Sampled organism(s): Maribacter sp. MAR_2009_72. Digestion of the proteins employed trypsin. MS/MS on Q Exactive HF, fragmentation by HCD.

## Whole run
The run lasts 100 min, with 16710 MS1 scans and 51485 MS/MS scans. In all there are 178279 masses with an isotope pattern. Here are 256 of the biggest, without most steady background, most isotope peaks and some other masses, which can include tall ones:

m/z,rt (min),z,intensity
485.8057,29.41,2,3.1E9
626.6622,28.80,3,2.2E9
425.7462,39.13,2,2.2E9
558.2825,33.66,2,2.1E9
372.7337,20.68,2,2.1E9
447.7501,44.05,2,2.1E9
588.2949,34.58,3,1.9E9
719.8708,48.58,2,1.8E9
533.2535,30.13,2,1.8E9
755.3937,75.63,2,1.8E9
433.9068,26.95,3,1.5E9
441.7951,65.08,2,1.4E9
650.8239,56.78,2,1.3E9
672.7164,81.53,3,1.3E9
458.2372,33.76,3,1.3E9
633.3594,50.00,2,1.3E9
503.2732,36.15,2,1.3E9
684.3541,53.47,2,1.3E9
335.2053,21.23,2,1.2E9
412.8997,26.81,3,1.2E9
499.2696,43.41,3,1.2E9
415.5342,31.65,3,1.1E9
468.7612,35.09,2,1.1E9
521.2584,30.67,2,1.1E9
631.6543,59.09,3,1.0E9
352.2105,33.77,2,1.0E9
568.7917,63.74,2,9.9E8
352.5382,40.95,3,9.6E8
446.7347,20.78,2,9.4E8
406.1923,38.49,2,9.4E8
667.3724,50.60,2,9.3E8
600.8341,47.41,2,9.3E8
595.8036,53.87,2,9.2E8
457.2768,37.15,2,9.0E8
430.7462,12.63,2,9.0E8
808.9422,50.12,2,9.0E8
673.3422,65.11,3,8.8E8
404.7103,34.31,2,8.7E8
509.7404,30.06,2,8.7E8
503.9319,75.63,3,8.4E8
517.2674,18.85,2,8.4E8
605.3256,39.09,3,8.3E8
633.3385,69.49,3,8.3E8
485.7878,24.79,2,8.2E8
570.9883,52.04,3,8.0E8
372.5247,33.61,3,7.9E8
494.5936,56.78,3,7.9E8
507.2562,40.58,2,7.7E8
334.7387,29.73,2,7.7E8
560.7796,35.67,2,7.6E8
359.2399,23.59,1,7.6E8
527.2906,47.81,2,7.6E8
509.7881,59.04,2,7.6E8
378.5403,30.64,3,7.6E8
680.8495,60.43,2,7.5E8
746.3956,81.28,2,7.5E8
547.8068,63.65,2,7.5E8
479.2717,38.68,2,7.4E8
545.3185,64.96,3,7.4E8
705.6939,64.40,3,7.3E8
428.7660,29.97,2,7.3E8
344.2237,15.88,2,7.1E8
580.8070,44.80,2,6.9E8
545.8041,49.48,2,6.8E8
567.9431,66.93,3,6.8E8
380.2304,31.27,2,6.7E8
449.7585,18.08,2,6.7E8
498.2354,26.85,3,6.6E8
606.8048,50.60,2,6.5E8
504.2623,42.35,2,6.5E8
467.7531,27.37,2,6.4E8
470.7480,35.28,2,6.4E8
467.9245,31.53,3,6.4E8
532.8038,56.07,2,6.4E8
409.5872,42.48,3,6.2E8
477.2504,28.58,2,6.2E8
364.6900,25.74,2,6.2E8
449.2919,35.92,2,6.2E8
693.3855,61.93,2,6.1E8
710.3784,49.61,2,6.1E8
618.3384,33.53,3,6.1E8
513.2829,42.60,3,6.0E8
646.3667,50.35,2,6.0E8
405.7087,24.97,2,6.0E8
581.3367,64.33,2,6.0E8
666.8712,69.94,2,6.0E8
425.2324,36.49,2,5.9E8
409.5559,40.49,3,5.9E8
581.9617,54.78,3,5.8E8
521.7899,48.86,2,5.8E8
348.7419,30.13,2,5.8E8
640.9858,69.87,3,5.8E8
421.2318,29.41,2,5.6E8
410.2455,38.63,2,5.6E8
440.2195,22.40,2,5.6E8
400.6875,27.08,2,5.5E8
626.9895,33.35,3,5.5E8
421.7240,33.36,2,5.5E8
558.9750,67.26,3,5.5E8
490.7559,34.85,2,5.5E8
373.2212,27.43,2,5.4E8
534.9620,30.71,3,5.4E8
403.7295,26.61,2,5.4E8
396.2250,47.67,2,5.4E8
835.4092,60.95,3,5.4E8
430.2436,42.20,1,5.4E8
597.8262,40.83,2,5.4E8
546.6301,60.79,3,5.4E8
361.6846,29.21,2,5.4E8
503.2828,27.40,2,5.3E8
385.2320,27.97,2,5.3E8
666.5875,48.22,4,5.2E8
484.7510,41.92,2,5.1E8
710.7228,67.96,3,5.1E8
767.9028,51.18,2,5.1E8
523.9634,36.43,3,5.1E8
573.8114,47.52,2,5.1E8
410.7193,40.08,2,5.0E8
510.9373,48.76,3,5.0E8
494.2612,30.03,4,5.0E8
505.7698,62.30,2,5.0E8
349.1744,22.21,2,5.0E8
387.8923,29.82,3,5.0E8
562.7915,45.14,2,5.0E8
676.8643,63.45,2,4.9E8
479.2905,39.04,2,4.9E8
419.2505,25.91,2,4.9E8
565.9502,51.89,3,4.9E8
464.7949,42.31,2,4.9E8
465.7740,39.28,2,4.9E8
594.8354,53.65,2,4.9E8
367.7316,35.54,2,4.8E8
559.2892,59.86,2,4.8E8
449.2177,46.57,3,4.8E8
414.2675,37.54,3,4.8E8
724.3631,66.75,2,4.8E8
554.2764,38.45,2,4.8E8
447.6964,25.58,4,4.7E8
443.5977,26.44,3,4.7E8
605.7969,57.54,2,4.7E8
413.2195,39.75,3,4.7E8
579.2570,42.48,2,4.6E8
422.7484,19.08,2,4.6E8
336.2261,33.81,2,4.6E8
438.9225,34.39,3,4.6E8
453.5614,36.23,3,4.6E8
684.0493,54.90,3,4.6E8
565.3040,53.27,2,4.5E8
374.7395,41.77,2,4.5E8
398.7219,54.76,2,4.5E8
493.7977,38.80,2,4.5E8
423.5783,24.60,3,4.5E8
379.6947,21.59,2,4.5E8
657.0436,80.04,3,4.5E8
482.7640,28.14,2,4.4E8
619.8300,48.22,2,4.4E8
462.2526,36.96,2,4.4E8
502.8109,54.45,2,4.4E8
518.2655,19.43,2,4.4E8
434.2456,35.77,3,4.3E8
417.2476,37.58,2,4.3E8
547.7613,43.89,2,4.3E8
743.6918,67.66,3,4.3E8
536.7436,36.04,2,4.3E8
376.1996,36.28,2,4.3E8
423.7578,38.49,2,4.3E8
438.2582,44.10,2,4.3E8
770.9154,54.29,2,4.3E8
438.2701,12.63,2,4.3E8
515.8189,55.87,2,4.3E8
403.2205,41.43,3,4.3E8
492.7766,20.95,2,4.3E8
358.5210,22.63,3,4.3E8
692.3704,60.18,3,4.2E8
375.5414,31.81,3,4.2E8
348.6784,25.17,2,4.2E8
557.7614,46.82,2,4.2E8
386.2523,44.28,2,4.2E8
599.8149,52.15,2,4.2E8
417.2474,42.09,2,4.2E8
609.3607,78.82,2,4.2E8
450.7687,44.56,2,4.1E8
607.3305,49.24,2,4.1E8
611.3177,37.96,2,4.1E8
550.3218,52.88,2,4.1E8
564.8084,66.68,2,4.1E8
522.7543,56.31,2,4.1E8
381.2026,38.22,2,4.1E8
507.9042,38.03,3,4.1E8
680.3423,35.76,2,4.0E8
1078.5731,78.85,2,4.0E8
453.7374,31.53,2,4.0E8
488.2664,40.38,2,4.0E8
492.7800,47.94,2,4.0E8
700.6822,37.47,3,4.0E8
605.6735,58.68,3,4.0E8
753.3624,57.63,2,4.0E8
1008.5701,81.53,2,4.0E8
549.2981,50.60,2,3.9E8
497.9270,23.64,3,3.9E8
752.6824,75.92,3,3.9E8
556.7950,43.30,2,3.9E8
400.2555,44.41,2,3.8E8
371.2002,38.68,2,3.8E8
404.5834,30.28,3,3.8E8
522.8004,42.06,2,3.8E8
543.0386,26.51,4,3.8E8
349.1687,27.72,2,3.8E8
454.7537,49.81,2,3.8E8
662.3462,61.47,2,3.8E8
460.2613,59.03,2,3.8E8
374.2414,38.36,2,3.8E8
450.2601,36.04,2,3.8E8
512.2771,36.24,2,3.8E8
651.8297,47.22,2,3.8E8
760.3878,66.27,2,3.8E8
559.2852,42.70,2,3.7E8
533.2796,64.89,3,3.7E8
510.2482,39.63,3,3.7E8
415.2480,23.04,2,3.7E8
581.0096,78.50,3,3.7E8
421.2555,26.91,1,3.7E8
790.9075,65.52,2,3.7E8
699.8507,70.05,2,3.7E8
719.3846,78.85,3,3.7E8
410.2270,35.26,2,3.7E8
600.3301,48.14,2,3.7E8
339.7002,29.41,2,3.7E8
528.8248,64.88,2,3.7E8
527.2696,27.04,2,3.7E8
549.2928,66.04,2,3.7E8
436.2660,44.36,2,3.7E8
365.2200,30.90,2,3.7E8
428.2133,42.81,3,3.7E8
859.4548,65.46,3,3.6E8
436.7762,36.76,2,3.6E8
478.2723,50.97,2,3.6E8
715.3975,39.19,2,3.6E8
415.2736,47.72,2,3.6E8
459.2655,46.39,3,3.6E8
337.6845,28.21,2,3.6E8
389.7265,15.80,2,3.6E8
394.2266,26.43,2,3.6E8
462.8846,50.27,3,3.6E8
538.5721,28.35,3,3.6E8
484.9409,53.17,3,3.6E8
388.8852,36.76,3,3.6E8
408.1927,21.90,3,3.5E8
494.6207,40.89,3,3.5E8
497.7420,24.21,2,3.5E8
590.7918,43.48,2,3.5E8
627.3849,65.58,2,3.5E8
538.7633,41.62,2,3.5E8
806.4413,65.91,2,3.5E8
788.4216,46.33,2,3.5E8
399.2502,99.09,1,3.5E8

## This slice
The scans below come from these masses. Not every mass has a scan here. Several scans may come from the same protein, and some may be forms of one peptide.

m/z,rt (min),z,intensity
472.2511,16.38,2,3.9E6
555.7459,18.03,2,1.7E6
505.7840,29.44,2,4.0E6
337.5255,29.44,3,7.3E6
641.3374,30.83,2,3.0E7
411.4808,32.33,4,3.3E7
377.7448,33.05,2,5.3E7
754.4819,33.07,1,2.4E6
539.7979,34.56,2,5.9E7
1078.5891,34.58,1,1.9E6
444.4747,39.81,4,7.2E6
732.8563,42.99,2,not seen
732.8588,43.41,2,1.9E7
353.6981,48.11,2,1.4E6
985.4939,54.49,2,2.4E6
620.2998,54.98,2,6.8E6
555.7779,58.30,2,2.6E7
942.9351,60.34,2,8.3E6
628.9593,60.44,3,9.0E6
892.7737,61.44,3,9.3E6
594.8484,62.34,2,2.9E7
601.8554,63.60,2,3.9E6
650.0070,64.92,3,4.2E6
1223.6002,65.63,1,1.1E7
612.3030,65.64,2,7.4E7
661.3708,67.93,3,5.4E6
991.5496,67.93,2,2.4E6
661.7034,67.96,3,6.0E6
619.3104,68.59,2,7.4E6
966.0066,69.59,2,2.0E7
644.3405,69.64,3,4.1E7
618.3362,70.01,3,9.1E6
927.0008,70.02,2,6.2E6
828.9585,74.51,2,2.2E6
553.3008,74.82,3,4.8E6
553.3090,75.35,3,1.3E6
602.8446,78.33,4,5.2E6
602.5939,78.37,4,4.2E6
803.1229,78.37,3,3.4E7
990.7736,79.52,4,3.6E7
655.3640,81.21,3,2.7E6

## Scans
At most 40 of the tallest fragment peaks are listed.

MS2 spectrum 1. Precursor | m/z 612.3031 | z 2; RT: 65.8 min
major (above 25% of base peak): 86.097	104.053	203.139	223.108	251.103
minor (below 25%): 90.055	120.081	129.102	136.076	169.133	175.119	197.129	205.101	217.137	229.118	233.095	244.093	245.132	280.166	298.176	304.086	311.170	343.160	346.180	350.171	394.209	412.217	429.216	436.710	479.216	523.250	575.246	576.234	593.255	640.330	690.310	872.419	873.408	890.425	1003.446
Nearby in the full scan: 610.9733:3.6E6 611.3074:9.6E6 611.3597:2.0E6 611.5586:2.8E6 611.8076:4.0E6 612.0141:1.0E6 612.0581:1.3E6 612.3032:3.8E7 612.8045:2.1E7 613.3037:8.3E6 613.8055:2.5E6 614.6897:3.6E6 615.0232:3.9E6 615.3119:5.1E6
Labelled peaks:
- 86.097: immonium L/I
- 223.108: a2+
- 104.053: immonium M
- 203.139: y2+
- 251.103: b2+
- 280.166: internal PVT-H2O
- 136.076: immonium Y
- 593.255: b5+
- 233.095: b2-H2O+
- 872.419: b8-H2O+
- 217.137: internal ML-CO
- 350.171: b3+
- 298.176: internal PVT
- 343.160: internal VEN
- 169.133: internal PV-CO
- 245.132: internal ML
- 890.425: b8+
- 429.216: internal PVTM
- 479.216: b4+
- 229.118: internal VE
- 576.234: b5-NH3+
- 197.129: internal PV
- 311.170: internal NPV
- 873.408: b8-NH3+
- 90.055: y1+
- 346.180: internal TML
- 412.217: internal NPVT
- 244.093: internal EN
- 575.246: b5-H2O+
- 690.310: b6+
- 1003.446: b9-H2O+
Suggested sequence: SYVENPVTMLA, probability 99%

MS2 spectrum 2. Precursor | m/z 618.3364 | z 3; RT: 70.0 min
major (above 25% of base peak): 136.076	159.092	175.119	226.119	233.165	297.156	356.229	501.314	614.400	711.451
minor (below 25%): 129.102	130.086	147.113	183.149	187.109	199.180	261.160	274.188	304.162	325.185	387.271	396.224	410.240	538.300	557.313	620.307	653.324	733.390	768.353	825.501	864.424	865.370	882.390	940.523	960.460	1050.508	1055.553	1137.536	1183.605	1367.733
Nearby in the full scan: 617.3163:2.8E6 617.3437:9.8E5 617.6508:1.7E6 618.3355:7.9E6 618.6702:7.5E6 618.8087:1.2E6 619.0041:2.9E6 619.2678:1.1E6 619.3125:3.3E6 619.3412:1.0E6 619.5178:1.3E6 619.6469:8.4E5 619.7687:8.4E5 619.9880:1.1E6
Labelled peaks:
- 711.451: y6+
- 501.314: y4+
- 233.165: a2+
- 226.119: internal PQ
- 356.229: y6++
- 297.156: internal PQA
- 614.400: y5+
- 175.119: y1+
- 410.240: internal LPQA
- 825.501: y7+
- 387.271: y3+
- 261.160: b2+
- 1055.553: y9+
- 538.300: internal PQALQ
- 274.188: y2+
- 653.324: internal PQALQD
- 325.185: internal NPL
- 940.523: y8+
- 1183.605: y10+
- 1367.733: y12+
- 557.313: b5+
Suggested sequence: FLPQALQDDNPLNIVR, probability 99%
Probable second peptide in the scan: VSWMLDAWTK (2+, m/z 618.81): y1+ 147.113, b2+ 187.109, y5+ 620.307, y6+ 733.390, y7+ 864.424, y8+ 1050.508, y9+ 1137.536

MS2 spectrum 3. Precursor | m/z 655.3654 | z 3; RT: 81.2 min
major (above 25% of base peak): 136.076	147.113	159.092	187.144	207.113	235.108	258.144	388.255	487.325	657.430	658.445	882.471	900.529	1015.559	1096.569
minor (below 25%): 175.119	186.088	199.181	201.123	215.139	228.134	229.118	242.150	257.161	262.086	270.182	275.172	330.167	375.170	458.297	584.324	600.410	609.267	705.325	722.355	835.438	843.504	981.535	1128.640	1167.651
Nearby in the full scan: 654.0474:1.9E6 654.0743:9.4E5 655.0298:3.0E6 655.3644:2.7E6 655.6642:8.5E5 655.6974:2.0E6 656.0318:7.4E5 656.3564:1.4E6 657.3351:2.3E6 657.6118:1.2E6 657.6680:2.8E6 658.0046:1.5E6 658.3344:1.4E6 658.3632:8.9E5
Labelled peaks:
- 657.430: y6+
- 159.092: immonium W
- 136.076: immonium Y
- 388.255: y3+
- 207.113: a2+
- 1015.559: y9+
- 487.325: y4+
- 258.144: y2-NH3+
- 147.113: y1+
- 235.108: b2+
- 900.529: y8+
- 270.182: internal GLV
- 722.355: b6+
- 275.172: y2+
- 843.504: y7+
- 201.123: internal LD-CO
- 705.325: b6-NH3+
- 609.267: b5+
- 375.170: internal LNM(ox)
- 229.118: internal LD
- 835.438: b7+
- 262.086: internal NM(ox)
- 242.150: internal LQ
- 1128.640: y10+
- 257.161: y2-H2O+
- 228.134: internal LN
- 600.410: y5+
Suggested sequence: AYLNM(ox)LLLDGWGLVLQK picked at isotope +1, probability 99%

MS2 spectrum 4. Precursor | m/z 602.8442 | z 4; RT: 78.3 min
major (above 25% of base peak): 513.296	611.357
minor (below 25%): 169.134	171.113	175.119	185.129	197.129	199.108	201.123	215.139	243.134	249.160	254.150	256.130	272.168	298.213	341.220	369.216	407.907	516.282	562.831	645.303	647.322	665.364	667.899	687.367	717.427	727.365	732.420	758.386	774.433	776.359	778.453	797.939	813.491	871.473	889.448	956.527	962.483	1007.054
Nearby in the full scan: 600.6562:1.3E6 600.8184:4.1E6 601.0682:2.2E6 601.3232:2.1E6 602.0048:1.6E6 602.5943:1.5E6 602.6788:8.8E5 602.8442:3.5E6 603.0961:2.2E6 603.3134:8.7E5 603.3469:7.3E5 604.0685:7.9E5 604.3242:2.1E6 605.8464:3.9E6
Labelled peaks:
- 611.357: y11++
- 513.296: y9++
- 185.129: b2+
- 871.473: y15++
- 667.899: y12++
- 797.939: y14++
- 732.420: y13++
- 562.831: y10++
- 956.527: y17++
- 407.907: y11+++
- 215.139: internal EL-CO
- 169.134: internal PV-CO
- 197.129: internal PV
- 369.216: internal IPTG
- 1007.054: y18++
- 175.119: y1+
- 256.130: internal PTG
- 254.150: internal PVG
- 516.282: internal PTGLF
- 298.213: b3+
- 171.113: internal GL
- 647.322: internal PTGLFM
- 272.168: y2+
- 199.108: internal PT
- 813.491: b8+
- 243.134: internal EL
Suggested sequence: AIIPTGLFMELPVGIEAQVRPR picked at isotope +1, probability 99%

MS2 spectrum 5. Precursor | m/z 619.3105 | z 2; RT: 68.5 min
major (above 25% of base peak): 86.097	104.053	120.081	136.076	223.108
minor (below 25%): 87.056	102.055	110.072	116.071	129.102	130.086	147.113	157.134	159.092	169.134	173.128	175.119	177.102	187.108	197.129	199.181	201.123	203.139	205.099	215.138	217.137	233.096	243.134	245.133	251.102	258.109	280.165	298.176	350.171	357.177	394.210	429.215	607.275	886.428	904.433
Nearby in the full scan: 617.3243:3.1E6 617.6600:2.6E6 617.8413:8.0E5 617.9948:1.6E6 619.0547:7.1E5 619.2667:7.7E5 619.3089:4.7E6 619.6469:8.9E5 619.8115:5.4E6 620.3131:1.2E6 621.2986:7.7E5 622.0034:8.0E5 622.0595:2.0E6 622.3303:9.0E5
Relative to scan 1, this peptide measures about 14.01 Da heavier. Recurring here: that scan's b2+, b3+ and y2+. Moved by the same mass: scan 1's b5+ to 607.275, b8+ to 904.433.
Labelled peaks:
- 86.097: immonium L/I
- 136.076: immonium Y
- 223.108: a2+
- 104.053: immonium M
- 251.102: b2+
- 203.139: y2+
- 280.165: internal PVT-H2O
- 350.171: b3+
- 298.176: internal PVT
- 607.275: b5+
- 233.096: internal TM
- 217.137: internal ML-CO
- 201.123: internal VT
- 258.109: internal E(me)N
- 205.099: internal TM-CO
- 215.138: internal VE(me)-CO
- 429.215: internal PVTM
- 886.428: b8-H2O+
- 243.134: internal VE(me)
- 245.133: internal ML
- 357.177: internal VE(me)N
- 197.129: internal PV
- 173.128: internal VT-CO
- 87.056: immonium N
- 169.134: internal PV-CO
- 904.433: b8+
Suggested sequence: SYVE(me)NPVTMLA, probability 85%

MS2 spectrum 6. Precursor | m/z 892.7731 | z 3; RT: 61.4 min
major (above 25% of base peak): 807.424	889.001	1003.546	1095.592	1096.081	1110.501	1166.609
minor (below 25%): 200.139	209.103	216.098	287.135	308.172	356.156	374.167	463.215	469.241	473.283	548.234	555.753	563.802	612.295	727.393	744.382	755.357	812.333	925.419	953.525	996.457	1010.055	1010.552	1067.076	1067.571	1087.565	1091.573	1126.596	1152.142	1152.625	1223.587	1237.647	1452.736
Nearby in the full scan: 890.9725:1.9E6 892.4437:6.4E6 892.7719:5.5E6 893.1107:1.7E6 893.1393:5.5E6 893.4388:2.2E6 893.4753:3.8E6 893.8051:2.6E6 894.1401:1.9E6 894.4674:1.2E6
Labelled peaks:
- 1003.546: y9+
- 807.424: y7+
- 1166.609: y10+
- 1110.501: b11+
- 996.457: b10+
- 755.357: b15++
- 812.333: b8+
- 209.103: b2+
- 1237.647: y11+
- 1223.587: b12+
- 925.419: b9+
- 216.098: internal SQ
- 548.234: internal PATYD
- 612.295: b12++
- 287.135: internal SQA
- 1452.736: y13+
- 463.215: b9++
- 308.172: b3+
- 555.753: b11++
Suggested sequence: AHVDGSMNLANISQAYPVPATYDLK picked at isotope +1, probability 90%

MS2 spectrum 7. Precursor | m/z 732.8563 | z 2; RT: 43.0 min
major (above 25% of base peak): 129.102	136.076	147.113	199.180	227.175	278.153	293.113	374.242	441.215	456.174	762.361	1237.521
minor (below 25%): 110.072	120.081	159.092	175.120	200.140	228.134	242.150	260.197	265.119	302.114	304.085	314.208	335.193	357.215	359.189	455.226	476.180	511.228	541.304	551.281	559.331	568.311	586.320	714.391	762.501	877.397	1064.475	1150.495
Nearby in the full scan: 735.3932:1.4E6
Labelled peaks:
- 762.361: y7+
- 199.180: a2+
- 1237.521: y11+
- 129.102: y1-H2O+
- 147.113: y1+
- 227.175: b2+
- 877.397: y8+
- 159.092: immonium W
- 1150.495: y10+
- 314.208: b3+
- 476.180: internal SSWD
- 335.193: y3+
Suggested sequence: LISSWDPNSETSK picked at isotope +1, probability 99%

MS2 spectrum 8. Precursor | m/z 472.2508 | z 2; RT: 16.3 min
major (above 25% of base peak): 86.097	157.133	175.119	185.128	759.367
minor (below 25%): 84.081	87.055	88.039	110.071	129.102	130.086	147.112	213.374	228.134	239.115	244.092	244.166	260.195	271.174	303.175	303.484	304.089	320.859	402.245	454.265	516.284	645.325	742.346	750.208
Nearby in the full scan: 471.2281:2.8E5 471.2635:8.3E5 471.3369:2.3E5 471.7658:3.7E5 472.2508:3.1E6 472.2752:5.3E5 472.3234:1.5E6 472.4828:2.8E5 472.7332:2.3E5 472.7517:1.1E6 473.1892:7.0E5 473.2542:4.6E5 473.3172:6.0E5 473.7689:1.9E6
Labelled peaks:
- 157.133: a2+
- 86.097: immonium L/I
- 759.367: y6+
- 175.119: y1+
- 185.128: b2+
- 645.325: y5+
- 516.284: y4+
- 402.245: y3+
- 87.055: immonium N
- 303.175: y2+
- 228.134: internal LN
- 271.174: a3+
- 742.346: y6-NH3+
- 244.092: internal NE
Suggested sequence: ALNENVQR, probability 99%

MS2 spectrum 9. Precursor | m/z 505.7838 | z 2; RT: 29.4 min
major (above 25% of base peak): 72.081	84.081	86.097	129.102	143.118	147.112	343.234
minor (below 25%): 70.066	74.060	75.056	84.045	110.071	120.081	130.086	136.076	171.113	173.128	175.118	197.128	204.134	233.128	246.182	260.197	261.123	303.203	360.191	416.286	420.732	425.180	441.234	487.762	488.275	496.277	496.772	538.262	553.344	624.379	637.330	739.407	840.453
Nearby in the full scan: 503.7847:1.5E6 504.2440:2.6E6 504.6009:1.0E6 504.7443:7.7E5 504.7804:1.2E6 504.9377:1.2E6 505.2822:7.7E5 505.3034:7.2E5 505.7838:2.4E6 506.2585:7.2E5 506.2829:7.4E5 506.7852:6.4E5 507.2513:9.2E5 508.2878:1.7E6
Labelled peaks:
- 143.118: a2+
- 86.097: immonium L/I
- 129.102: y1-H2O+
- 147.112: y1+
- 72.081: immonium V
- 84.081: immonium K-NH3
- 204.134: y2+
- 171.113: b2+
- 840.453: y8+
- 420.732: y8++
- 110.071: immonium H
- 130.086: y1-NH3+
- 624.379: y6+
- 425.180: internal TDAH
- 74.060: immonium T
- 553.344: y5+
- 303.203: y3+
- 416.286: y4+
- 739.407: y7+
Suggested sequence: GITDAHLVGK, probability 99%
From: phosphoglycerate mutase (2,3-diphosphoglycerate-dependent) (V1I91_14810, A0ABU7IWY8, Maribacter cobaltidurans)

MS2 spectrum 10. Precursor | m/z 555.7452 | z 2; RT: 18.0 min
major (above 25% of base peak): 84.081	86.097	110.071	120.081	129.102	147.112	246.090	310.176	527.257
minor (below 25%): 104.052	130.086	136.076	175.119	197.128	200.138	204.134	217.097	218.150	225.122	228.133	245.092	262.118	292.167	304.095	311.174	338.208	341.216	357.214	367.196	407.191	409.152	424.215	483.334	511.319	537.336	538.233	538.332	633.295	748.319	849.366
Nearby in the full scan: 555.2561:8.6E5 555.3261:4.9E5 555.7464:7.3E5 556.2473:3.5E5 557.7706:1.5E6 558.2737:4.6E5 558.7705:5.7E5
Labelled peaks:
- 120.081: immonium F
- 129.102: y1-H2O+
- 84.081: immonium K-NH3
- 147.112: y1+
- 110.071: immonium H
- 204.134: y2+
- 130.086: y1-NH3+
- 262.118: b2+
- 367.196: y3+
- 136.076: immonium Y
- 849.366: y7+
- 748.319: y6+
- 245.092: b2-NH3+
- 633.295: y5+
Suggested sequence: FNTDHEYGK, probability 99%

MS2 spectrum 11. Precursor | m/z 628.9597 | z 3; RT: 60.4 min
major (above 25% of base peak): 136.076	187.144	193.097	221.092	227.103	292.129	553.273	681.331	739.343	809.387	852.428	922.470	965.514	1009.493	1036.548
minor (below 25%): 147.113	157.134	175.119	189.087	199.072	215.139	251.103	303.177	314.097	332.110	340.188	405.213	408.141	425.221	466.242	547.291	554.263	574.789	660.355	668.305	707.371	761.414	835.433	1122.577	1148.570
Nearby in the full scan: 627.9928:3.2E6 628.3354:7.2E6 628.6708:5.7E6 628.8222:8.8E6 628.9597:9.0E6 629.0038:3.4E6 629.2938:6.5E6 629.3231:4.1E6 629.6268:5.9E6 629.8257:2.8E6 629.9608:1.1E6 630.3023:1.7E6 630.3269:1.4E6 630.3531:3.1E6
Labelled peaks:
- 136.076: immonium Y
- 681.331: y6+
- 553.273: y5+
- 922.470: y8+
- 809.387: y7+
- 574.789: y10++
- 1148.570: y10+
- 332.110: b3+
- 175.119: y1+
- 303.177: y3+
- 340.188: internal ELP
- 189.087: a2+
- 466.242: y4+
- 314.097: b3-H2O+
- 199.072: b2-H2O+
- 408.141: internal DYE
Suggested sequence: DTDYELPELQQSYGAR, probability 99%
Probable second peptide in the scan: GYALLANEFMK (2+, m/z 628.82): y1+ 147.113, b2+ 221.092, b3+ 292.129, b4+ 405.213, y3+ 425.221, y4+ 554.263, y5+ 668.305, y6+ 739.343, y7+ 852.428, y8+ 965.514, y9+ 1036.548

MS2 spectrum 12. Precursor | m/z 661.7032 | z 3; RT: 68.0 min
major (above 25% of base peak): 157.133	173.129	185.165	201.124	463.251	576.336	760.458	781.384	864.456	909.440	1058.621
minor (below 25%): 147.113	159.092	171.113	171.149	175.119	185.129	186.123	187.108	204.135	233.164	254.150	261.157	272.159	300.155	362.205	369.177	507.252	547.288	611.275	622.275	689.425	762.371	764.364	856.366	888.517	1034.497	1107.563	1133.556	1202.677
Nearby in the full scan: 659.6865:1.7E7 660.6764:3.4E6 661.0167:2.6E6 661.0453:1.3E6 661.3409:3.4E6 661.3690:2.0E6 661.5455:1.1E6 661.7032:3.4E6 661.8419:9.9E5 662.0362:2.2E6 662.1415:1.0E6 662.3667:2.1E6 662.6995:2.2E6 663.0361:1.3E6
Labelled peaks:
- 173.129: a2+
- 201.124: b2+
- 463.251: y4+
- 760.458: y7+
- 576.336: y5+
- 1058.621: y10+
- 689.425: y6+
- 261.157: y2+
- 369.177: internal PGVD
- 254.150: internal VPG
- 147.113: y1+
- 888.517: y8+
- 362.205: y3+
Suggested sequence: TVPGVDNQLGLQALLTTNK picked at isotope +1, probability 95%

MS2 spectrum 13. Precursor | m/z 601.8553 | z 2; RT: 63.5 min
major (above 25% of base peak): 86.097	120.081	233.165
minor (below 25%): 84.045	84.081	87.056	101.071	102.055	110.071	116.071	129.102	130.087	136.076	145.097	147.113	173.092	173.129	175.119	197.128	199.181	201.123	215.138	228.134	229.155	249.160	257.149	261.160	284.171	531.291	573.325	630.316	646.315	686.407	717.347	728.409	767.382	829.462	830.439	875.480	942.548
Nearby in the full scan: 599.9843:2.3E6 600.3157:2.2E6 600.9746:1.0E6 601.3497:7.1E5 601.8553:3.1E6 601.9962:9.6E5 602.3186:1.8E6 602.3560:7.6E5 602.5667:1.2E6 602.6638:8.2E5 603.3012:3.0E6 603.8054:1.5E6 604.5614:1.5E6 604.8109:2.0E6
Labelled peaks:
- 86.097: immonium L/I
- 120.081: immonium F
- 233.165: a2+
- 573.325: y5+
- 261.160: b2+
- 129.102: y1-H2O+
- 942.548: y8+
- 829.462: y7+
- 84.081: immonium K-NH3
- 686.407: y6+
- 147.113: y1+
- 84.045: immonium E-H2O
- 102.055: immonium E
- 257.149: internal LE(me)
- 173.129: internal TV-CO
- 201.123: internal TV
- 130.087: y1-NH3+
- 229.155: internal LE(me)-CO
Suggested sequence: IFLE(me)LPTVEK, probability 90%

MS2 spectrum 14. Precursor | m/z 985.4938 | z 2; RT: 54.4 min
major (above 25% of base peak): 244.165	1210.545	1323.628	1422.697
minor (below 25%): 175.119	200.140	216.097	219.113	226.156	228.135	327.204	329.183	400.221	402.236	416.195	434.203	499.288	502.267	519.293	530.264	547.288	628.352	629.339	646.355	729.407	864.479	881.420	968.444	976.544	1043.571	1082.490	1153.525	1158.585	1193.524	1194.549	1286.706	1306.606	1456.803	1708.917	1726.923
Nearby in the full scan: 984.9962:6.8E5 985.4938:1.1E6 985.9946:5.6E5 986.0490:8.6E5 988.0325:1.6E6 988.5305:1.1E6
Labelled peaks:
- 1210.545: y11+
- 1323.628: y12+
- 1422.697: y13+
- 1082.490: y9+
- 1153.525: y10+
- 547.288: b5+
- 968.444: y8+
- 219.113: b2+
- 216.097: internal TN
- 434.203: b4+
- 646.355: b6+
- 530.264: b5-NH3+
- 1306.606: y12-NH3+
- 1193.524: y11-NH3+
- 519.293: a5+
- 329.183: internal TNI
- 228.135: internal NI
- 400.221: internal ATNI
- 175.119: y1+
- 416.195: b4-H2O+
- 628.352: b6-H2O+
- 327.204: internal NIV
- 881.420: y7+
- 200.140: internal NI-CO
Suggested sequence: FATNIVLGANSNTFTNER picked at isotope +1, probability 99%

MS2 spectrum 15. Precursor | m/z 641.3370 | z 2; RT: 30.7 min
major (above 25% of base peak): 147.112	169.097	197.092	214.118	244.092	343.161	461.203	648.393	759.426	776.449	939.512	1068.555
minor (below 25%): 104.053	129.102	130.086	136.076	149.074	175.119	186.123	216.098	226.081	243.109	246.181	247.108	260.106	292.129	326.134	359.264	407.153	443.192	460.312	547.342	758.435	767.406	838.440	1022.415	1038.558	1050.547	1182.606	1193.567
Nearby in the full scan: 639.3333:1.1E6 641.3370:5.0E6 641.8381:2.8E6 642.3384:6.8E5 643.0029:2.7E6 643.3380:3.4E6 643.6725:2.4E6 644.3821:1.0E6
Labelled peaks:
- 214.118: b2+
- 939.512: y8+
- 776.449: y7+
- 648.393: y6+
- 1068.555: y9+
- 343.161: b3+
- 197.092: b2-NH3+
- 244.092: internal NE
- 147.112: y1+
- 759.426: y7-NH3+
- 136.076: immonium Y
- 547.342: y5+
- 326.134: b3-NH3+
- 226.081: internal NE-H2O
- 129.102: y1-H2O+
- 246.181: y2+
- 758.435: y7-H2O+
- 186.123: a2+
- 130.086: y1-NH3+
- 407.153: internal NEY
- 1182.606: y10+
- 216.098: internal NE-CO
- 460.312: y4+
- 292.129: internal YQ
- 1050.547: y9-H2O+
- 359.264: y3+
Suggested sequence: VNEYQTSTLVK, probability 99%

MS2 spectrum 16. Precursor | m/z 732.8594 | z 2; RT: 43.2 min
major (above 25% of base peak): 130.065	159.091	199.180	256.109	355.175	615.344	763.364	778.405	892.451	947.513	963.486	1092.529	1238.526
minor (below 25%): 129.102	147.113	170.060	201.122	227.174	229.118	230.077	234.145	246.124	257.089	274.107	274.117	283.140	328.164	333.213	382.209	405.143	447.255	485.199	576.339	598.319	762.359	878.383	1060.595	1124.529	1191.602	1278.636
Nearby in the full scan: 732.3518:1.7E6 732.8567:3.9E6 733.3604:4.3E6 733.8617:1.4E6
Labelled peaks:
- 159.091: immonium W
- 199.180: a2+
- 763.364: y7+ iso1
- 762.359: y7+
- 234.145: y2+
- 129.102: y1-H2O+
- 227.174: b2+
- 147.113: y1+
Suggested sequence: LISSWDPNSETSK picked at isotope +1, probability 55%

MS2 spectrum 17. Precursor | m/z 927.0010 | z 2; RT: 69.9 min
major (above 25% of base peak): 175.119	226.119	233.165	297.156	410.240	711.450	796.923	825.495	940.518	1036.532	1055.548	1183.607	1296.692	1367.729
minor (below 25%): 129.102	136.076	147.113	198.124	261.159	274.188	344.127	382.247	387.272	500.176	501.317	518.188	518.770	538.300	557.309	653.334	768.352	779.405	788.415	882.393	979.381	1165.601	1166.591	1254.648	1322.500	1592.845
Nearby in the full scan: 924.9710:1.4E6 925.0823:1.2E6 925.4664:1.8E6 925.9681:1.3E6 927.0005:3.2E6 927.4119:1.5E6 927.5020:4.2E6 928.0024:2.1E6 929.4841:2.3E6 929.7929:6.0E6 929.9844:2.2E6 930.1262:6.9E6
Same neutral mass as scan 2, in a different charge state and at about the same time. Recurring here: scan 2's y3+, y4+, y6+, y7+, y8+, y9+, y10+ and y12+.
Labelled peaks:
- 796.923: y14++
- 226.119: internal PQ
- 297.156: internal PQA
- 1183.607: y10+
- 1367.729: y12+
- 1055.548: y9+
- 1296.692: y11+
- 825.495: y7+
- 711.450: y6+
- 940.518: y8+
- 175.119: y1+
- 410.240: internal LPQA
- 233.165: a2+
- 274.188: y2+
- 1592.845: y14+
- 1166.591: y10-NH3+
- 198.124: internal PQ-CO
- 501.317: y4+
- 788.415: y14-NH3++
- 387.272: y3+
- 538.300: internal PQALQ
- 261.159: b2+
- 557.309: b5+
- 1165.601: y10-H2O+
Suggested sequence: FLPQALQDDNPLNIVR, probability 99%

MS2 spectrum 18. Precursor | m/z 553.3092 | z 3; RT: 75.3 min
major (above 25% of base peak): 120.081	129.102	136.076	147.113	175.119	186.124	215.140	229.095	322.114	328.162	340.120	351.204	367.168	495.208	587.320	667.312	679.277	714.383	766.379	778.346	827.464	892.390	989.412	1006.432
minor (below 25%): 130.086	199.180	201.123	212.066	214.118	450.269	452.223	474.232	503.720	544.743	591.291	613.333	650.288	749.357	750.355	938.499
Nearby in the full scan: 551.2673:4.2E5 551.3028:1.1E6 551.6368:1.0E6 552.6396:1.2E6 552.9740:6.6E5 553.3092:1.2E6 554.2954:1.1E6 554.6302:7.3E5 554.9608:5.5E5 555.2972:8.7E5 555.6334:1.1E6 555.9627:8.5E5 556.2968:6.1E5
Labelled peaks:
- 120.081: immonium F
- 129.102: a2+
- 136.076: immonium Y
- 714.383: y6+
- 147.113: y1+
- 351.204: y3+
- 827.464: y7+
- 587.320: b6+
- 186.124: a3+
- 450.269: y4+
- 214.118: b3+
- 130.086: y1-NH3+
- 613.333: y5+
- 474.232: b5+
- 938.499: y8-H2O+
Suggested sequence: VGGPYILEITYVGFK picked at isotope +2, probability 99%

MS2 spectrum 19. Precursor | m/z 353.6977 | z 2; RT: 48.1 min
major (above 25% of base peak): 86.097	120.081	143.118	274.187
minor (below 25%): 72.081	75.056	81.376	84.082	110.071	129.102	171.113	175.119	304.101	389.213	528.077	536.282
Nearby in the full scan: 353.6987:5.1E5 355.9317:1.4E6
Labelled peaks: none
Suggested sequence: unassigned

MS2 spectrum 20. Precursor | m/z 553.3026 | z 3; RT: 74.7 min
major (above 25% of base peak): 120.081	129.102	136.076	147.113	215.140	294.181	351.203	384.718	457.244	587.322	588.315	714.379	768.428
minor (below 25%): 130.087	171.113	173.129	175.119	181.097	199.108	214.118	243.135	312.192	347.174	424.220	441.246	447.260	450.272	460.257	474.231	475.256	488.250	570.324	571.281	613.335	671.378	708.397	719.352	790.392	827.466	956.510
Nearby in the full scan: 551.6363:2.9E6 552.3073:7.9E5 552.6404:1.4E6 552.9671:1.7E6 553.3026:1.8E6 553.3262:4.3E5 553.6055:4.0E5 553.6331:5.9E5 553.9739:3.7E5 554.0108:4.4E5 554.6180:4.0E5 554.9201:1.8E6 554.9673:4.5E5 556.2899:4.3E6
Labelled peaks:
- 120.081: immonium F
- 129.102: a2+
- 714.379: y6+
- 294.181: y2+
- 147.113: y1+
- 136.076: immonium Y
- 351.203: y3+
- 587.322: b6+
- 215.140: internal IT
- 450.272: y4+
- 613.335: y5+
- 827.466: y7+
- 956.510: y8+
- 130.087: y1-NH3+
- 474.231: b5+
- 243.135: internal LE
- 214.118: b3+
Suggested sequence: VGGPYILEITYVGFK picked at isotope +2, probability 90%

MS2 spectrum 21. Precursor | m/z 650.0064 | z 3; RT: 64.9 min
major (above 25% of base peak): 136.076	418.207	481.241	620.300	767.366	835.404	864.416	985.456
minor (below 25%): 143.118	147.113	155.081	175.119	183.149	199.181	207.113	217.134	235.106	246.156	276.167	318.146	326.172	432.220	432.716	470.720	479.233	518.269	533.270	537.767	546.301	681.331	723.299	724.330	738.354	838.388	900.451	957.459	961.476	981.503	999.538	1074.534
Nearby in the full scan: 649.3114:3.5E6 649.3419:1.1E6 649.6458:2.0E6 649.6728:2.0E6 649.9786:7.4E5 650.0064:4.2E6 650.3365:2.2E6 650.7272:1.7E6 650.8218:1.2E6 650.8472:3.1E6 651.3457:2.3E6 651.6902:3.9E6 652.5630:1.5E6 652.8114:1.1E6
Labelled peaks:
- 835.404: y8+
- 136.076: immonium Y
- 418.207: y8++
- 175.119: y1+
- 738.354: y7+
- 900.451: b9+
- 318.146: b3+
- 681.331: y6+
- 518.269: y5+
- 326.172: internal PEV
- 981.503: b10-H2O+
Suggested sequence: M(ox)GLPEVSLGVIPGYGGTQR picked at isotope +1, probability 90%
From: a variant or close relative of Enoyl-CoA hydratase (SAMN05192545_3231, A0ABY0UW75, Maribacter dokdonensis)

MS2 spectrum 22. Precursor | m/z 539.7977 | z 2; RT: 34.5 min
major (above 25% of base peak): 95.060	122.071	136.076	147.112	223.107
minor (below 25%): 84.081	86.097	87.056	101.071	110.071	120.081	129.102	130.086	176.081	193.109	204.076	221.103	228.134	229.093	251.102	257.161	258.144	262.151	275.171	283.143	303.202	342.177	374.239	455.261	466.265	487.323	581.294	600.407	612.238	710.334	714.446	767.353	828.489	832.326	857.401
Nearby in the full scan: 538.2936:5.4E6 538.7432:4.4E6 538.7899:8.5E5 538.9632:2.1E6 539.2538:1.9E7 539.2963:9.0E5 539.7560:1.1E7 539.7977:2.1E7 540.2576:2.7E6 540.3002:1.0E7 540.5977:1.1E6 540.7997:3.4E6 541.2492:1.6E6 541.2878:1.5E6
Labelled peaks:
- 223.107: a2+
- 147.112: y1+
- 136.076: immonium Y
- 129.102: y1-H2O+
- 130.086: y1-NH3+
- 487.323: y4+
- 84.081: immonium K-NH3
- 828.489: y7+
- 374.239: y3+
- 275.171: y2+
- 342.177: internal NNI
- 258.144: y2-NH3+
- 87.056: immonium N
- 86.097: immonium L/I
- 257.161: y2-H2O+
- 251.102: b2+
- 229.093: internal NN
- 714.446: y6+
- 228.134: internal NI
- 455.261: internal NNIL
- 600.407: y5+
- 101.071: immonium Q
Suggested sequence: SYNNILVQK, probability 99%

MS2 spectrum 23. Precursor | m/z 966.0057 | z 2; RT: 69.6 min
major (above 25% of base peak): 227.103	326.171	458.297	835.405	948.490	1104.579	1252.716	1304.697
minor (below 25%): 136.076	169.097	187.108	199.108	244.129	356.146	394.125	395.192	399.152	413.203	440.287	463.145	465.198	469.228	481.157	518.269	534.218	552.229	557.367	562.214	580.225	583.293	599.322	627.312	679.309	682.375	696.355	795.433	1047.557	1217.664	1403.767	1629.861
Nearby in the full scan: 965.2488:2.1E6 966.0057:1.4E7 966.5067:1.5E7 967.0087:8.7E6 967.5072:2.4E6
Labelled peaks:
- 835.405: y8+
- 1104.579: y11+
- 1304.697: y13+
- 948.490: y9+
- 227.103: internal PE
- 326.171: internal PEV
- 1217.664: y12+
- 1047.557: y10+
- 136.076: immonium Y
- 1403.767: y14+
- 599.322: a6+
- 1629.861: y16+
- 413.203: internal PEVS
- 199.108: internal PE-CO
- 627.312: b6+
- 518.269: y5+
- 187.108: internal VS
- 169.097: internal VS-H2O
Suggested sequence: MGLPEVSLGVIPGYGGTQR, probability 99%
From: a variant or close relative of Enoyl-CoA hydratase (SAMN05192545_3231, A0ABY0UW75, Maribacter dokdonensis)

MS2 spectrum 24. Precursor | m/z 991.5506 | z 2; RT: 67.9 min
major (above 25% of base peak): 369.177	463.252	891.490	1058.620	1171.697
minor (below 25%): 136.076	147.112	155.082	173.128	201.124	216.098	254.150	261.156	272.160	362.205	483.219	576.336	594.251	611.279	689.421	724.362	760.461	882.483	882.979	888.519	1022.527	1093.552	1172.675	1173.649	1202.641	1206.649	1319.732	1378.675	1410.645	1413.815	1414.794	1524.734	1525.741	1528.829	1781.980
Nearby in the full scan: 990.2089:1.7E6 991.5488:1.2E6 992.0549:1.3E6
Labelled peaks:
- 891.490: y17++
- 1058.620: y10+
- 463.252: y4+
- 1171.697: y11+
- 369.177: internal PGVD
- 576.336: y5+
- 173.128: a2+
- 254.150: internal VPG
- 1413.815: y13+
- 362.205: y3+
- 1528.829: y14+
- 760.461: y7+
- 882.979: y17-NH3++
- 888.519: y8+
- 155.082: internal PG
- 261.156: y2+
- 201.124: b2+
- 611.279: internal PGVDNQ
- 689.421: y6+
- 882.483: y17-H2O++
- 147.112: y1+
- 483.219: internal PGVDN
- 216.098: internal TN
- 1781.980: y17+
Suggested sequence: TVPGVDNQLGLQALLTTNK, probability 99%

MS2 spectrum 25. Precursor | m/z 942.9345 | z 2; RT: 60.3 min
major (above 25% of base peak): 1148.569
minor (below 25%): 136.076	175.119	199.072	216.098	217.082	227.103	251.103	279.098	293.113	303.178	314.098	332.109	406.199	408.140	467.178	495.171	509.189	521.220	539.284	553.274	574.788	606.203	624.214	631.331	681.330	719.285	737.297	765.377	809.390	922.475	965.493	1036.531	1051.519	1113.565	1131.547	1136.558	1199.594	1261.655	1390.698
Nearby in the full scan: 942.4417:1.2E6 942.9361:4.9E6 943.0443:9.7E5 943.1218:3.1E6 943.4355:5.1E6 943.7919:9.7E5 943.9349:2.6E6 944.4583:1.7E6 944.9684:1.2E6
The same neutral mass as scan 11, at another charge and at about the same time. Shared peaks include scan 11's y1+, y3+, y5+, y6+, y7+, y8+, y10+ and y10++.
Labelled peaks:
- 1148.569: y10+
- 1261.655: y11+
- 332.109: b3+
- 136.076: immonium Y
- 624.214: b5+
- 293.113: internal YE
- 922.475: y8+
- 314.098: b3-H2O+
- 408.140: internal DYE
- 809.390: y7+
- 1390.698: y12+
- 251.103: internal SY
- 495.171: b4+
- 681.330: y6+
- 574.788: y10++
- 737.297: b6+
- 217.082: b2+
- 227.103: internal PE
- 1131.547: y10-NH3+
- 279.098: internal DY
- 199.072: b2-H2O+
- 467.178: a4+
- 553.274: y5+
- 1051.519: y9+
- 606.203: b5-H2O+
- 303.178: y3+
- 406.199: internal YEL
- 719.285: b6-H2O+
- 509.189: internal TDYE
- 216.098: internal QS
- 175.119: y1+
- 631.331: y11++
Suggested sequence: DTDYELPELQQSYGAR, probability 99%
Probable second peptide in the scan: KNEISVNTSYFTNEYASLPEYQTK (3+, m/z 942.79): y4+ 539.284, y6+ 765.377, y8+ 965.493, y9+ 1036.531, b10+ 1136.558, y10+ 1199.594

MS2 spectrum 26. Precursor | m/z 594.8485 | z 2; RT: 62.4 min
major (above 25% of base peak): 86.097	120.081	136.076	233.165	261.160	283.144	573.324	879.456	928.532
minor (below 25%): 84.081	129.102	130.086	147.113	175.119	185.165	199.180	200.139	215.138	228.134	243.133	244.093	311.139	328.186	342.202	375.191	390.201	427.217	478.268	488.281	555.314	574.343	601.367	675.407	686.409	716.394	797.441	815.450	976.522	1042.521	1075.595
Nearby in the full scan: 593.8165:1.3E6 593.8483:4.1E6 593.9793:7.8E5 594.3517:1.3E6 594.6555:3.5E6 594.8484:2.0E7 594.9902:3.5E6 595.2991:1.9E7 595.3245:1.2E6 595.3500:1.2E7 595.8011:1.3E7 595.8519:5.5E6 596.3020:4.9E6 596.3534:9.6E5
Relative to scan 13, the neutral mass is about 14.01 Da lighter. The peaks in common include scan 13's b2+, y1+, y5+ and y6+. Moved by the same mass: that scan's y7+ to 815.450, y8+ to 928.532.
Labelled peaks:
- 86.097: immonium L/I
- 120.081: immonium F
- 233.165: a2+
- 573.324: y5+
- 261.160: b2+
- 928.532: y8+
- 686.409: y6+
- 815.450: y7+
- 243.133: internal LE
- 129.102: y1-H2O+
- 147.113: y1+
- 215.138: internal LE-CO
- 84.081: immonium K-NH3
- 427.217: internal PTVE
- 1075.595: y9+
- 390.201: internal FLE
- 555.314: y5-H2O+
- 130.086: y1-NH3+
- 797.441: y7-H2O+
Suggested sequence: IFLELPTVEK, probability 99%
Probable second peptide in the scan: FYYDLLAER (2+, m/z 595.30): y1+ 175.119, b2+ 311.139, y4+ 488.281, y5+ 601.367, y6+ 716.394, y7+ 879.456, y8+ 1042.521

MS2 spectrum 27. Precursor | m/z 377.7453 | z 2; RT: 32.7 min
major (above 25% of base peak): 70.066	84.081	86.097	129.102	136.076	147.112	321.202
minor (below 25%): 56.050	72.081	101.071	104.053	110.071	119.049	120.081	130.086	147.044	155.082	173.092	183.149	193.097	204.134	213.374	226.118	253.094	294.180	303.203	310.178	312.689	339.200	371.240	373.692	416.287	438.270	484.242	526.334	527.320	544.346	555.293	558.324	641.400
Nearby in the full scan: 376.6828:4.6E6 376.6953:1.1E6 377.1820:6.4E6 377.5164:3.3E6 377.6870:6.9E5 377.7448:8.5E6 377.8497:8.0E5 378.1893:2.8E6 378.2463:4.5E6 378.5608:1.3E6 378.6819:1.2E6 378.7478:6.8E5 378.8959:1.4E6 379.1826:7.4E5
Labelled peaks:
- 86.097: immonium L/I
- 321.202: y6++
- 70.066: immonium P
- 129.102: y1-H2O+
- 147.112: y1+
- 84.081: immonium K-NH3
- 130.086: y1-NH3+
- 641.400: y6+
- 226.118: internal PQ
- 339.200: b3+
- 416.287: y4+
- 544.346: y5+
- 72.081: immonium V
- 204.134: y2+
- 312.689: y6-NH3++
- 303.203: y3+
- 527.320: y5-NH3+
- 438.270: internal PQLV
- 183.149: a2+
- 101.071: immonium Q
Suggested sequence: LPQLVGK, probability 99%
From: Enoyl-CoA hydratase (SAMN05192545_3231, A0ABY0UW75, Maribacter dokdonensis)

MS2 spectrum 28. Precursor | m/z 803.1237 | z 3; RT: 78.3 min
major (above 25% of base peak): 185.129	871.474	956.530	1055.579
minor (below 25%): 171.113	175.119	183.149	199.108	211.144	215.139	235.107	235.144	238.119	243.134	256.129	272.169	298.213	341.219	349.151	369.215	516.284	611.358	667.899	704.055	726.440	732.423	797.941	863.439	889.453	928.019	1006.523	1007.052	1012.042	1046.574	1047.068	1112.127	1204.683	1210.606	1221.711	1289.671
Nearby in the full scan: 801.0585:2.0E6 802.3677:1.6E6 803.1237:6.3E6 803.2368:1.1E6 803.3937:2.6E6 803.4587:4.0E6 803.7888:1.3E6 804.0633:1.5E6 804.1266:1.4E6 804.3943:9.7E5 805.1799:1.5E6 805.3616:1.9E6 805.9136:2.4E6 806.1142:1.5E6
Labelled peaks:
- 1055.579: y19++
- 871.474: y15++
- 956.530: y17++
- 185.129: b2+
- 797.941: y14++
- 1007.052: y18++
- 611.358: y11++
- 732.423: y13++
- 704.055: y19+++
- 667.899: y12++
- 256.129: internal PTG
- 369.215: internal IPTG
- 1221.711: y11+
- 1047.068: y19-NH3++
- 171.113: internal GL
- 928.019: y16++
- 1204.683: y11-NH3+
- 199.108: internal PT
- 243.134: internal EL
- 1112.127: y20++
- 215.139: internal EL-CO
- 1046.574: y19-H2O++
- 183.149: internal IP-CO
- 298.213: b3+
- 238.119: internal PTG-H2O
- 516.284: internal PTGLF
- 211.144: internal IP
- 272.169: y2+
- 175.119: y1+
- 726.440: y6+
Suggested sequence: AIIPTGLFMELPVGIEAQVRPR, probability 99%

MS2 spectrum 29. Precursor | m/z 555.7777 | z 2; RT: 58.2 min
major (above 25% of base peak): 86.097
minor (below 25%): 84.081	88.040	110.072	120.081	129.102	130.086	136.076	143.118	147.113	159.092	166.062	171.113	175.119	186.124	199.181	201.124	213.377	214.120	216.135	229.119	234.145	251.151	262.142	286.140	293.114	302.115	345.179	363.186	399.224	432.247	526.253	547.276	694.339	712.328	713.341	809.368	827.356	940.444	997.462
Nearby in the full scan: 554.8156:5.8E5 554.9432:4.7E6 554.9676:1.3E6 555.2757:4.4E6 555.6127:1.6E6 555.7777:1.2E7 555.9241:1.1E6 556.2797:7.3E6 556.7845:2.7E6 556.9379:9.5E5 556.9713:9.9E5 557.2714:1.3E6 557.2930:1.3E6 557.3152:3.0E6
Labelled peaks:
- 86.097: immonium L/I
- 997.462: y8+
- 136.076: immonium Y
- 171.113: b2+
- 827.356: y6+
- 712.328: y5+
- 234.145: y2+
- 526.253: y4+
- 129.102: y1-H2O+
- 143.118: a2+
- 147.113: y1+
- 159.092: immonium W
- 84.081: immonium K-NH3
- 345.179: y3-H2O+
- 363.186: y3+
- 940.444: y7+
- 286.140: internal GLD
- 130.086: y1-NH3+
- 302.115: internal DW
- 88.040: immonium D
- 201.124: internal LD-CO
- 229.119: internal LD
- 399.224: b4+
- 216.135: y2-H2O+
- 293.114: internal YE
Suggested sequence: IGLDWYESK, probability 99%

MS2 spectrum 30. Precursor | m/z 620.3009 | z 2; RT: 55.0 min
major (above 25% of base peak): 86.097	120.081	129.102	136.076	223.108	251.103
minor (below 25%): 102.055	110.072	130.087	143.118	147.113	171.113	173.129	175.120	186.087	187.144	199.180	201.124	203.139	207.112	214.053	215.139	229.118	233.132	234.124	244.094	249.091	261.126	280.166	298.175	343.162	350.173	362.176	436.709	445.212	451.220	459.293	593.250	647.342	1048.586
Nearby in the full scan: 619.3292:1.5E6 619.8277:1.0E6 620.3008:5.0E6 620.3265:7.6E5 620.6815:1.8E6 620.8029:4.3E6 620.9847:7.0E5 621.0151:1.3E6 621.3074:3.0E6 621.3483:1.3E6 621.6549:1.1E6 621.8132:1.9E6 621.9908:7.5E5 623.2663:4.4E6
Relative to scan 1, this peptide measures about 16.00 Da heavier. Recurring here: scan 1's b2+, b3+, b5+ and y2+.
Labelled peaks:
- 86.097: immonium L/I
- 223.108: a2+
- 251.103: b2+
- 136.076: immonium Y
- 173.129: internal VT-CO
- 249.091: internal TM(ox)
- 350.173: b3+
- 201.124: internal VT
- 203.139: y2+
- 647.342: y6+
- 451.220: y4+
- 233.132: internal M(ox)L-CO
- 362.176: internal TM(ox)L
- 445.212: internal PVTM(ox)
- 261.126: internal M(ox)L
- 229.118: internal VE
- 102.055: immonium E
- 343.162: internal VEN
- 280.166: internal PVT-H2O
- 298.175: internal PVT
- 593.250: b5+
- 244.094: internal EN
Suggested sequence: SYVENPVTM(ox)LA, probability 99%

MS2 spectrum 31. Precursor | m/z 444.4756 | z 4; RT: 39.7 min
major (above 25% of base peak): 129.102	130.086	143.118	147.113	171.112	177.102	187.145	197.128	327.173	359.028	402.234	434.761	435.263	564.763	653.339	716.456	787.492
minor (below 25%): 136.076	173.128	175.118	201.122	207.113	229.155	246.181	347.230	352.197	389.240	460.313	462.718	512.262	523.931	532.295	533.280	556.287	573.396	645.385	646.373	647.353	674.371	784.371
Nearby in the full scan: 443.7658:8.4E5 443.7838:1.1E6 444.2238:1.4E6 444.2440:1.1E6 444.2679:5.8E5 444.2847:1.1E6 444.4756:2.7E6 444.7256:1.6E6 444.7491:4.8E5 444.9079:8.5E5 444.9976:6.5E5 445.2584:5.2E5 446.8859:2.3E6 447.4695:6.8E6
Labelled peaks:
- 129.102: y1-H2O+
- 177.102: a2+
- 147.113: y1+
- 402.234: y4+
- 130.086: y1-NH3+
- 564.763: b9++
- 533.280: y5+
- 523.931: y13+++
Suggested sequence: GFEREPFHQIMGPTK picked at isotope +1, probability 85%

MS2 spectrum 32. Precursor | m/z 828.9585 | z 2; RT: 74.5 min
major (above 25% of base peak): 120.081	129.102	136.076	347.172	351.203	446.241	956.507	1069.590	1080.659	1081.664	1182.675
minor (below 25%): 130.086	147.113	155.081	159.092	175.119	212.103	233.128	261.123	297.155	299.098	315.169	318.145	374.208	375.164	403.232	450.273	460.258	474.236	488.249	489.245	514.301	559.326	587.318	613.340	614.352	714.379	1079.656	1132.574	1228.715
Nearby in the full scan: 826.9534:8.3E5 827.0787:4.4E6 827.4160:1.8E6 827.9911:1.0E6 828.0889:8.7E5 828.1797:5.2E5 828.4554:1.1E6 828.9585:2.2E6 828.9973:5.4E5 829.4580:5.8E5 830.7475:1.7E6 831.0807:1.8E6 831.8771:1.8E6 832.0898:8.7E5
Labelled peaks:
- 1069.590: y9+
- 956.507: y8+
- 120.081: immonium F
- 351.203: y3+
- 136.076: immonium Y
- 1182.675: y10+
- 129.102: a2+
- 446.241: a5+
- 714.379: y6+
- 375.164: internal GGPY
- 318.145: internal GPY
- 559.326: a6+
- 233.128: internal PY-CO
- 261.123: internal PY
- 450.273: y4+
- 147.113: y1+
- 374.208: internal PYI
- 212.103: internal GGP
- 613.340: y5+
- 474.236: b5+
- 587.318: b6+
- 155.081: internal GP
- 130.086: y1-NH3+
Suggested sequence: VGGPYILEITYVGFK picked at isotope +1, probability 99%

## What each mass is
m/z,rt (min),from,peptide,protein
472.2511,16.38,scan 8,ALNENVQR,-
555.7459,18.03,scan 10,FNTDHEYGK,-
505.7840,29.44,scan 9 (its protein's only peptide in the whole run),GITDAHLVGK,"phosphoglycerate mutase (2,3-diphosphoglycerate-dependent) (A0ABU7IWY8) (rests on one peptide)"
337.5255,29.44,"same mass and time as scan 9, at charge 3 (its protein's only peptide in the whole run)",GITDAHLVGK,"phosphoglycerate mutase (2,3-diphosphoglycerate-dependent) (A0ABU7IWY8) (rests on one peptide)"
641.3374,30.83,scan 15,VNEYQTSTLVK,-
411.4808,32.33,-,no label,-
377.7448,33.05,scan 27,LPQLVGK,Enoyl-CoA hydratase (A0ABY0UW75)
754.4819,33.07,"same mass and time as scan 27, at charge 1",LPQLVGK,Enoyl-CoA hydratase (A0ABY0UW75)
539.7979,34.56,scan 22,SYNNILVQK,-
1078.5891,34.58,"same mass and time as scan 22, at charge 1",SYNNILVQK,-
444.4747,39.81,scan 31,GFEREPFHQIMGPTK picked at isotope +1,-
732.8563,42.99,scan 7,LISSWDPNSETSK picked at isotope +1,-
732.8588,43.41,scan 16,LISSWDPNSETSK picked at isotope +1 (uncertain),-
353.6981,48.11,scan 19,no label,-
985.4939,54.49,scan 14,FATNIVLGANSNTFTNER picked at isotope +1,-
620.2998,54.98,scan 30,SYVENPVTM(ox)LA,-
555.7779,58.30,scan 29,IGLDWYESK,-
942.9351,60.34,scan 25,DTDYELPELQQSYGAR,-
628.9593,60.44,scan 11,DTDYELPELQQSYGAR,-
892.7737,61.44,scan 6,AHVDGSMNLANISQAYPVPATYDLK picked at isotope +1,-
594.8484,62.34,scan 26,IFLELPTVEK,-
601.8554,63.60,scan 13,IFLE(me)LPTVEK,-
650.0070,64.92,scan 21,M(ox)GLPEVSLGVIPGYGGTQR picked at isotope +1,a variant or close relative of Enoyl-CoA hydratase (A0ABY0UW75)
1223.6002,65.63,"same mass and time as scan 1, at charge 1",SYVENPVTMLA,-
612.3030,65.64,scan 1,SYVENPVTMLA,-
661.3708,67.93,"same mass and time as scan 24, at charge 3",TVPGVDNQLGLQALLTTNK,-
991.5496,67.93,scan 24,TVPGVDNQLGLQALLTTNK,-
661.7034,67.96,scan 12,TVPGVDNQLGLQALLTTNK picked at isotope +1,-
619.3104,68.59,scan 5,SYVE(me)NPVTMLA,-
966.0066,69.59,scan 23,MGLPEVSLGVIPGYGGTQR,a variant or close relative of Enoyl-CoA hydratase (A0ABY0UW75)
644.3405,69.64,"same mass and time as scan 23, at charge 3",MGLPEVSLGVIPGYGGTQR,a variant or close relative of Enoyl-CoA hydratase (A0ABY0UW75)
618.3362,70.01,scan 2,FLPQALQDDNPLNIVR,-
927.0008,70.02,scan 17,FLPQALQDDNPLNIVR,-
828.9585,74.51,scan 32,VGGPYILEITYVGFK picked at isotope +1,-
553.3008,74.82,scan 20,VGGPYILEITYVGFK picked at isotope +2,-
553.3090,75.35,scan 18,VGGPYILEITYVGFK picked at isotope +2,-
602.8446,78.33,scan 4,AIIPTGLFMELPVGIEAQVRPR picked at isotope +1,-
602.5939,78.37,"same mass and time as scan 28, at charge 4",AIIPTGLFMELPVGIEAQVRPR,-
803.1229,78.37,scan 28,AIIPTGLFMELPVGIEAQVRPR,-
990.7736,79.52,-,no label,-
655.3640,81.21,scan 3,AYLNM(ox)LLLDGWGLVLQK picked at isotope +1,-

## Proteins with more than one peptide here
- Scans 21, 23 and 27: 2 peptides of Enoyl-CoA hydratase (SAMN05192545_3231, A0ABY0UW75, Maribacter dokdonensis) or of its close relatives.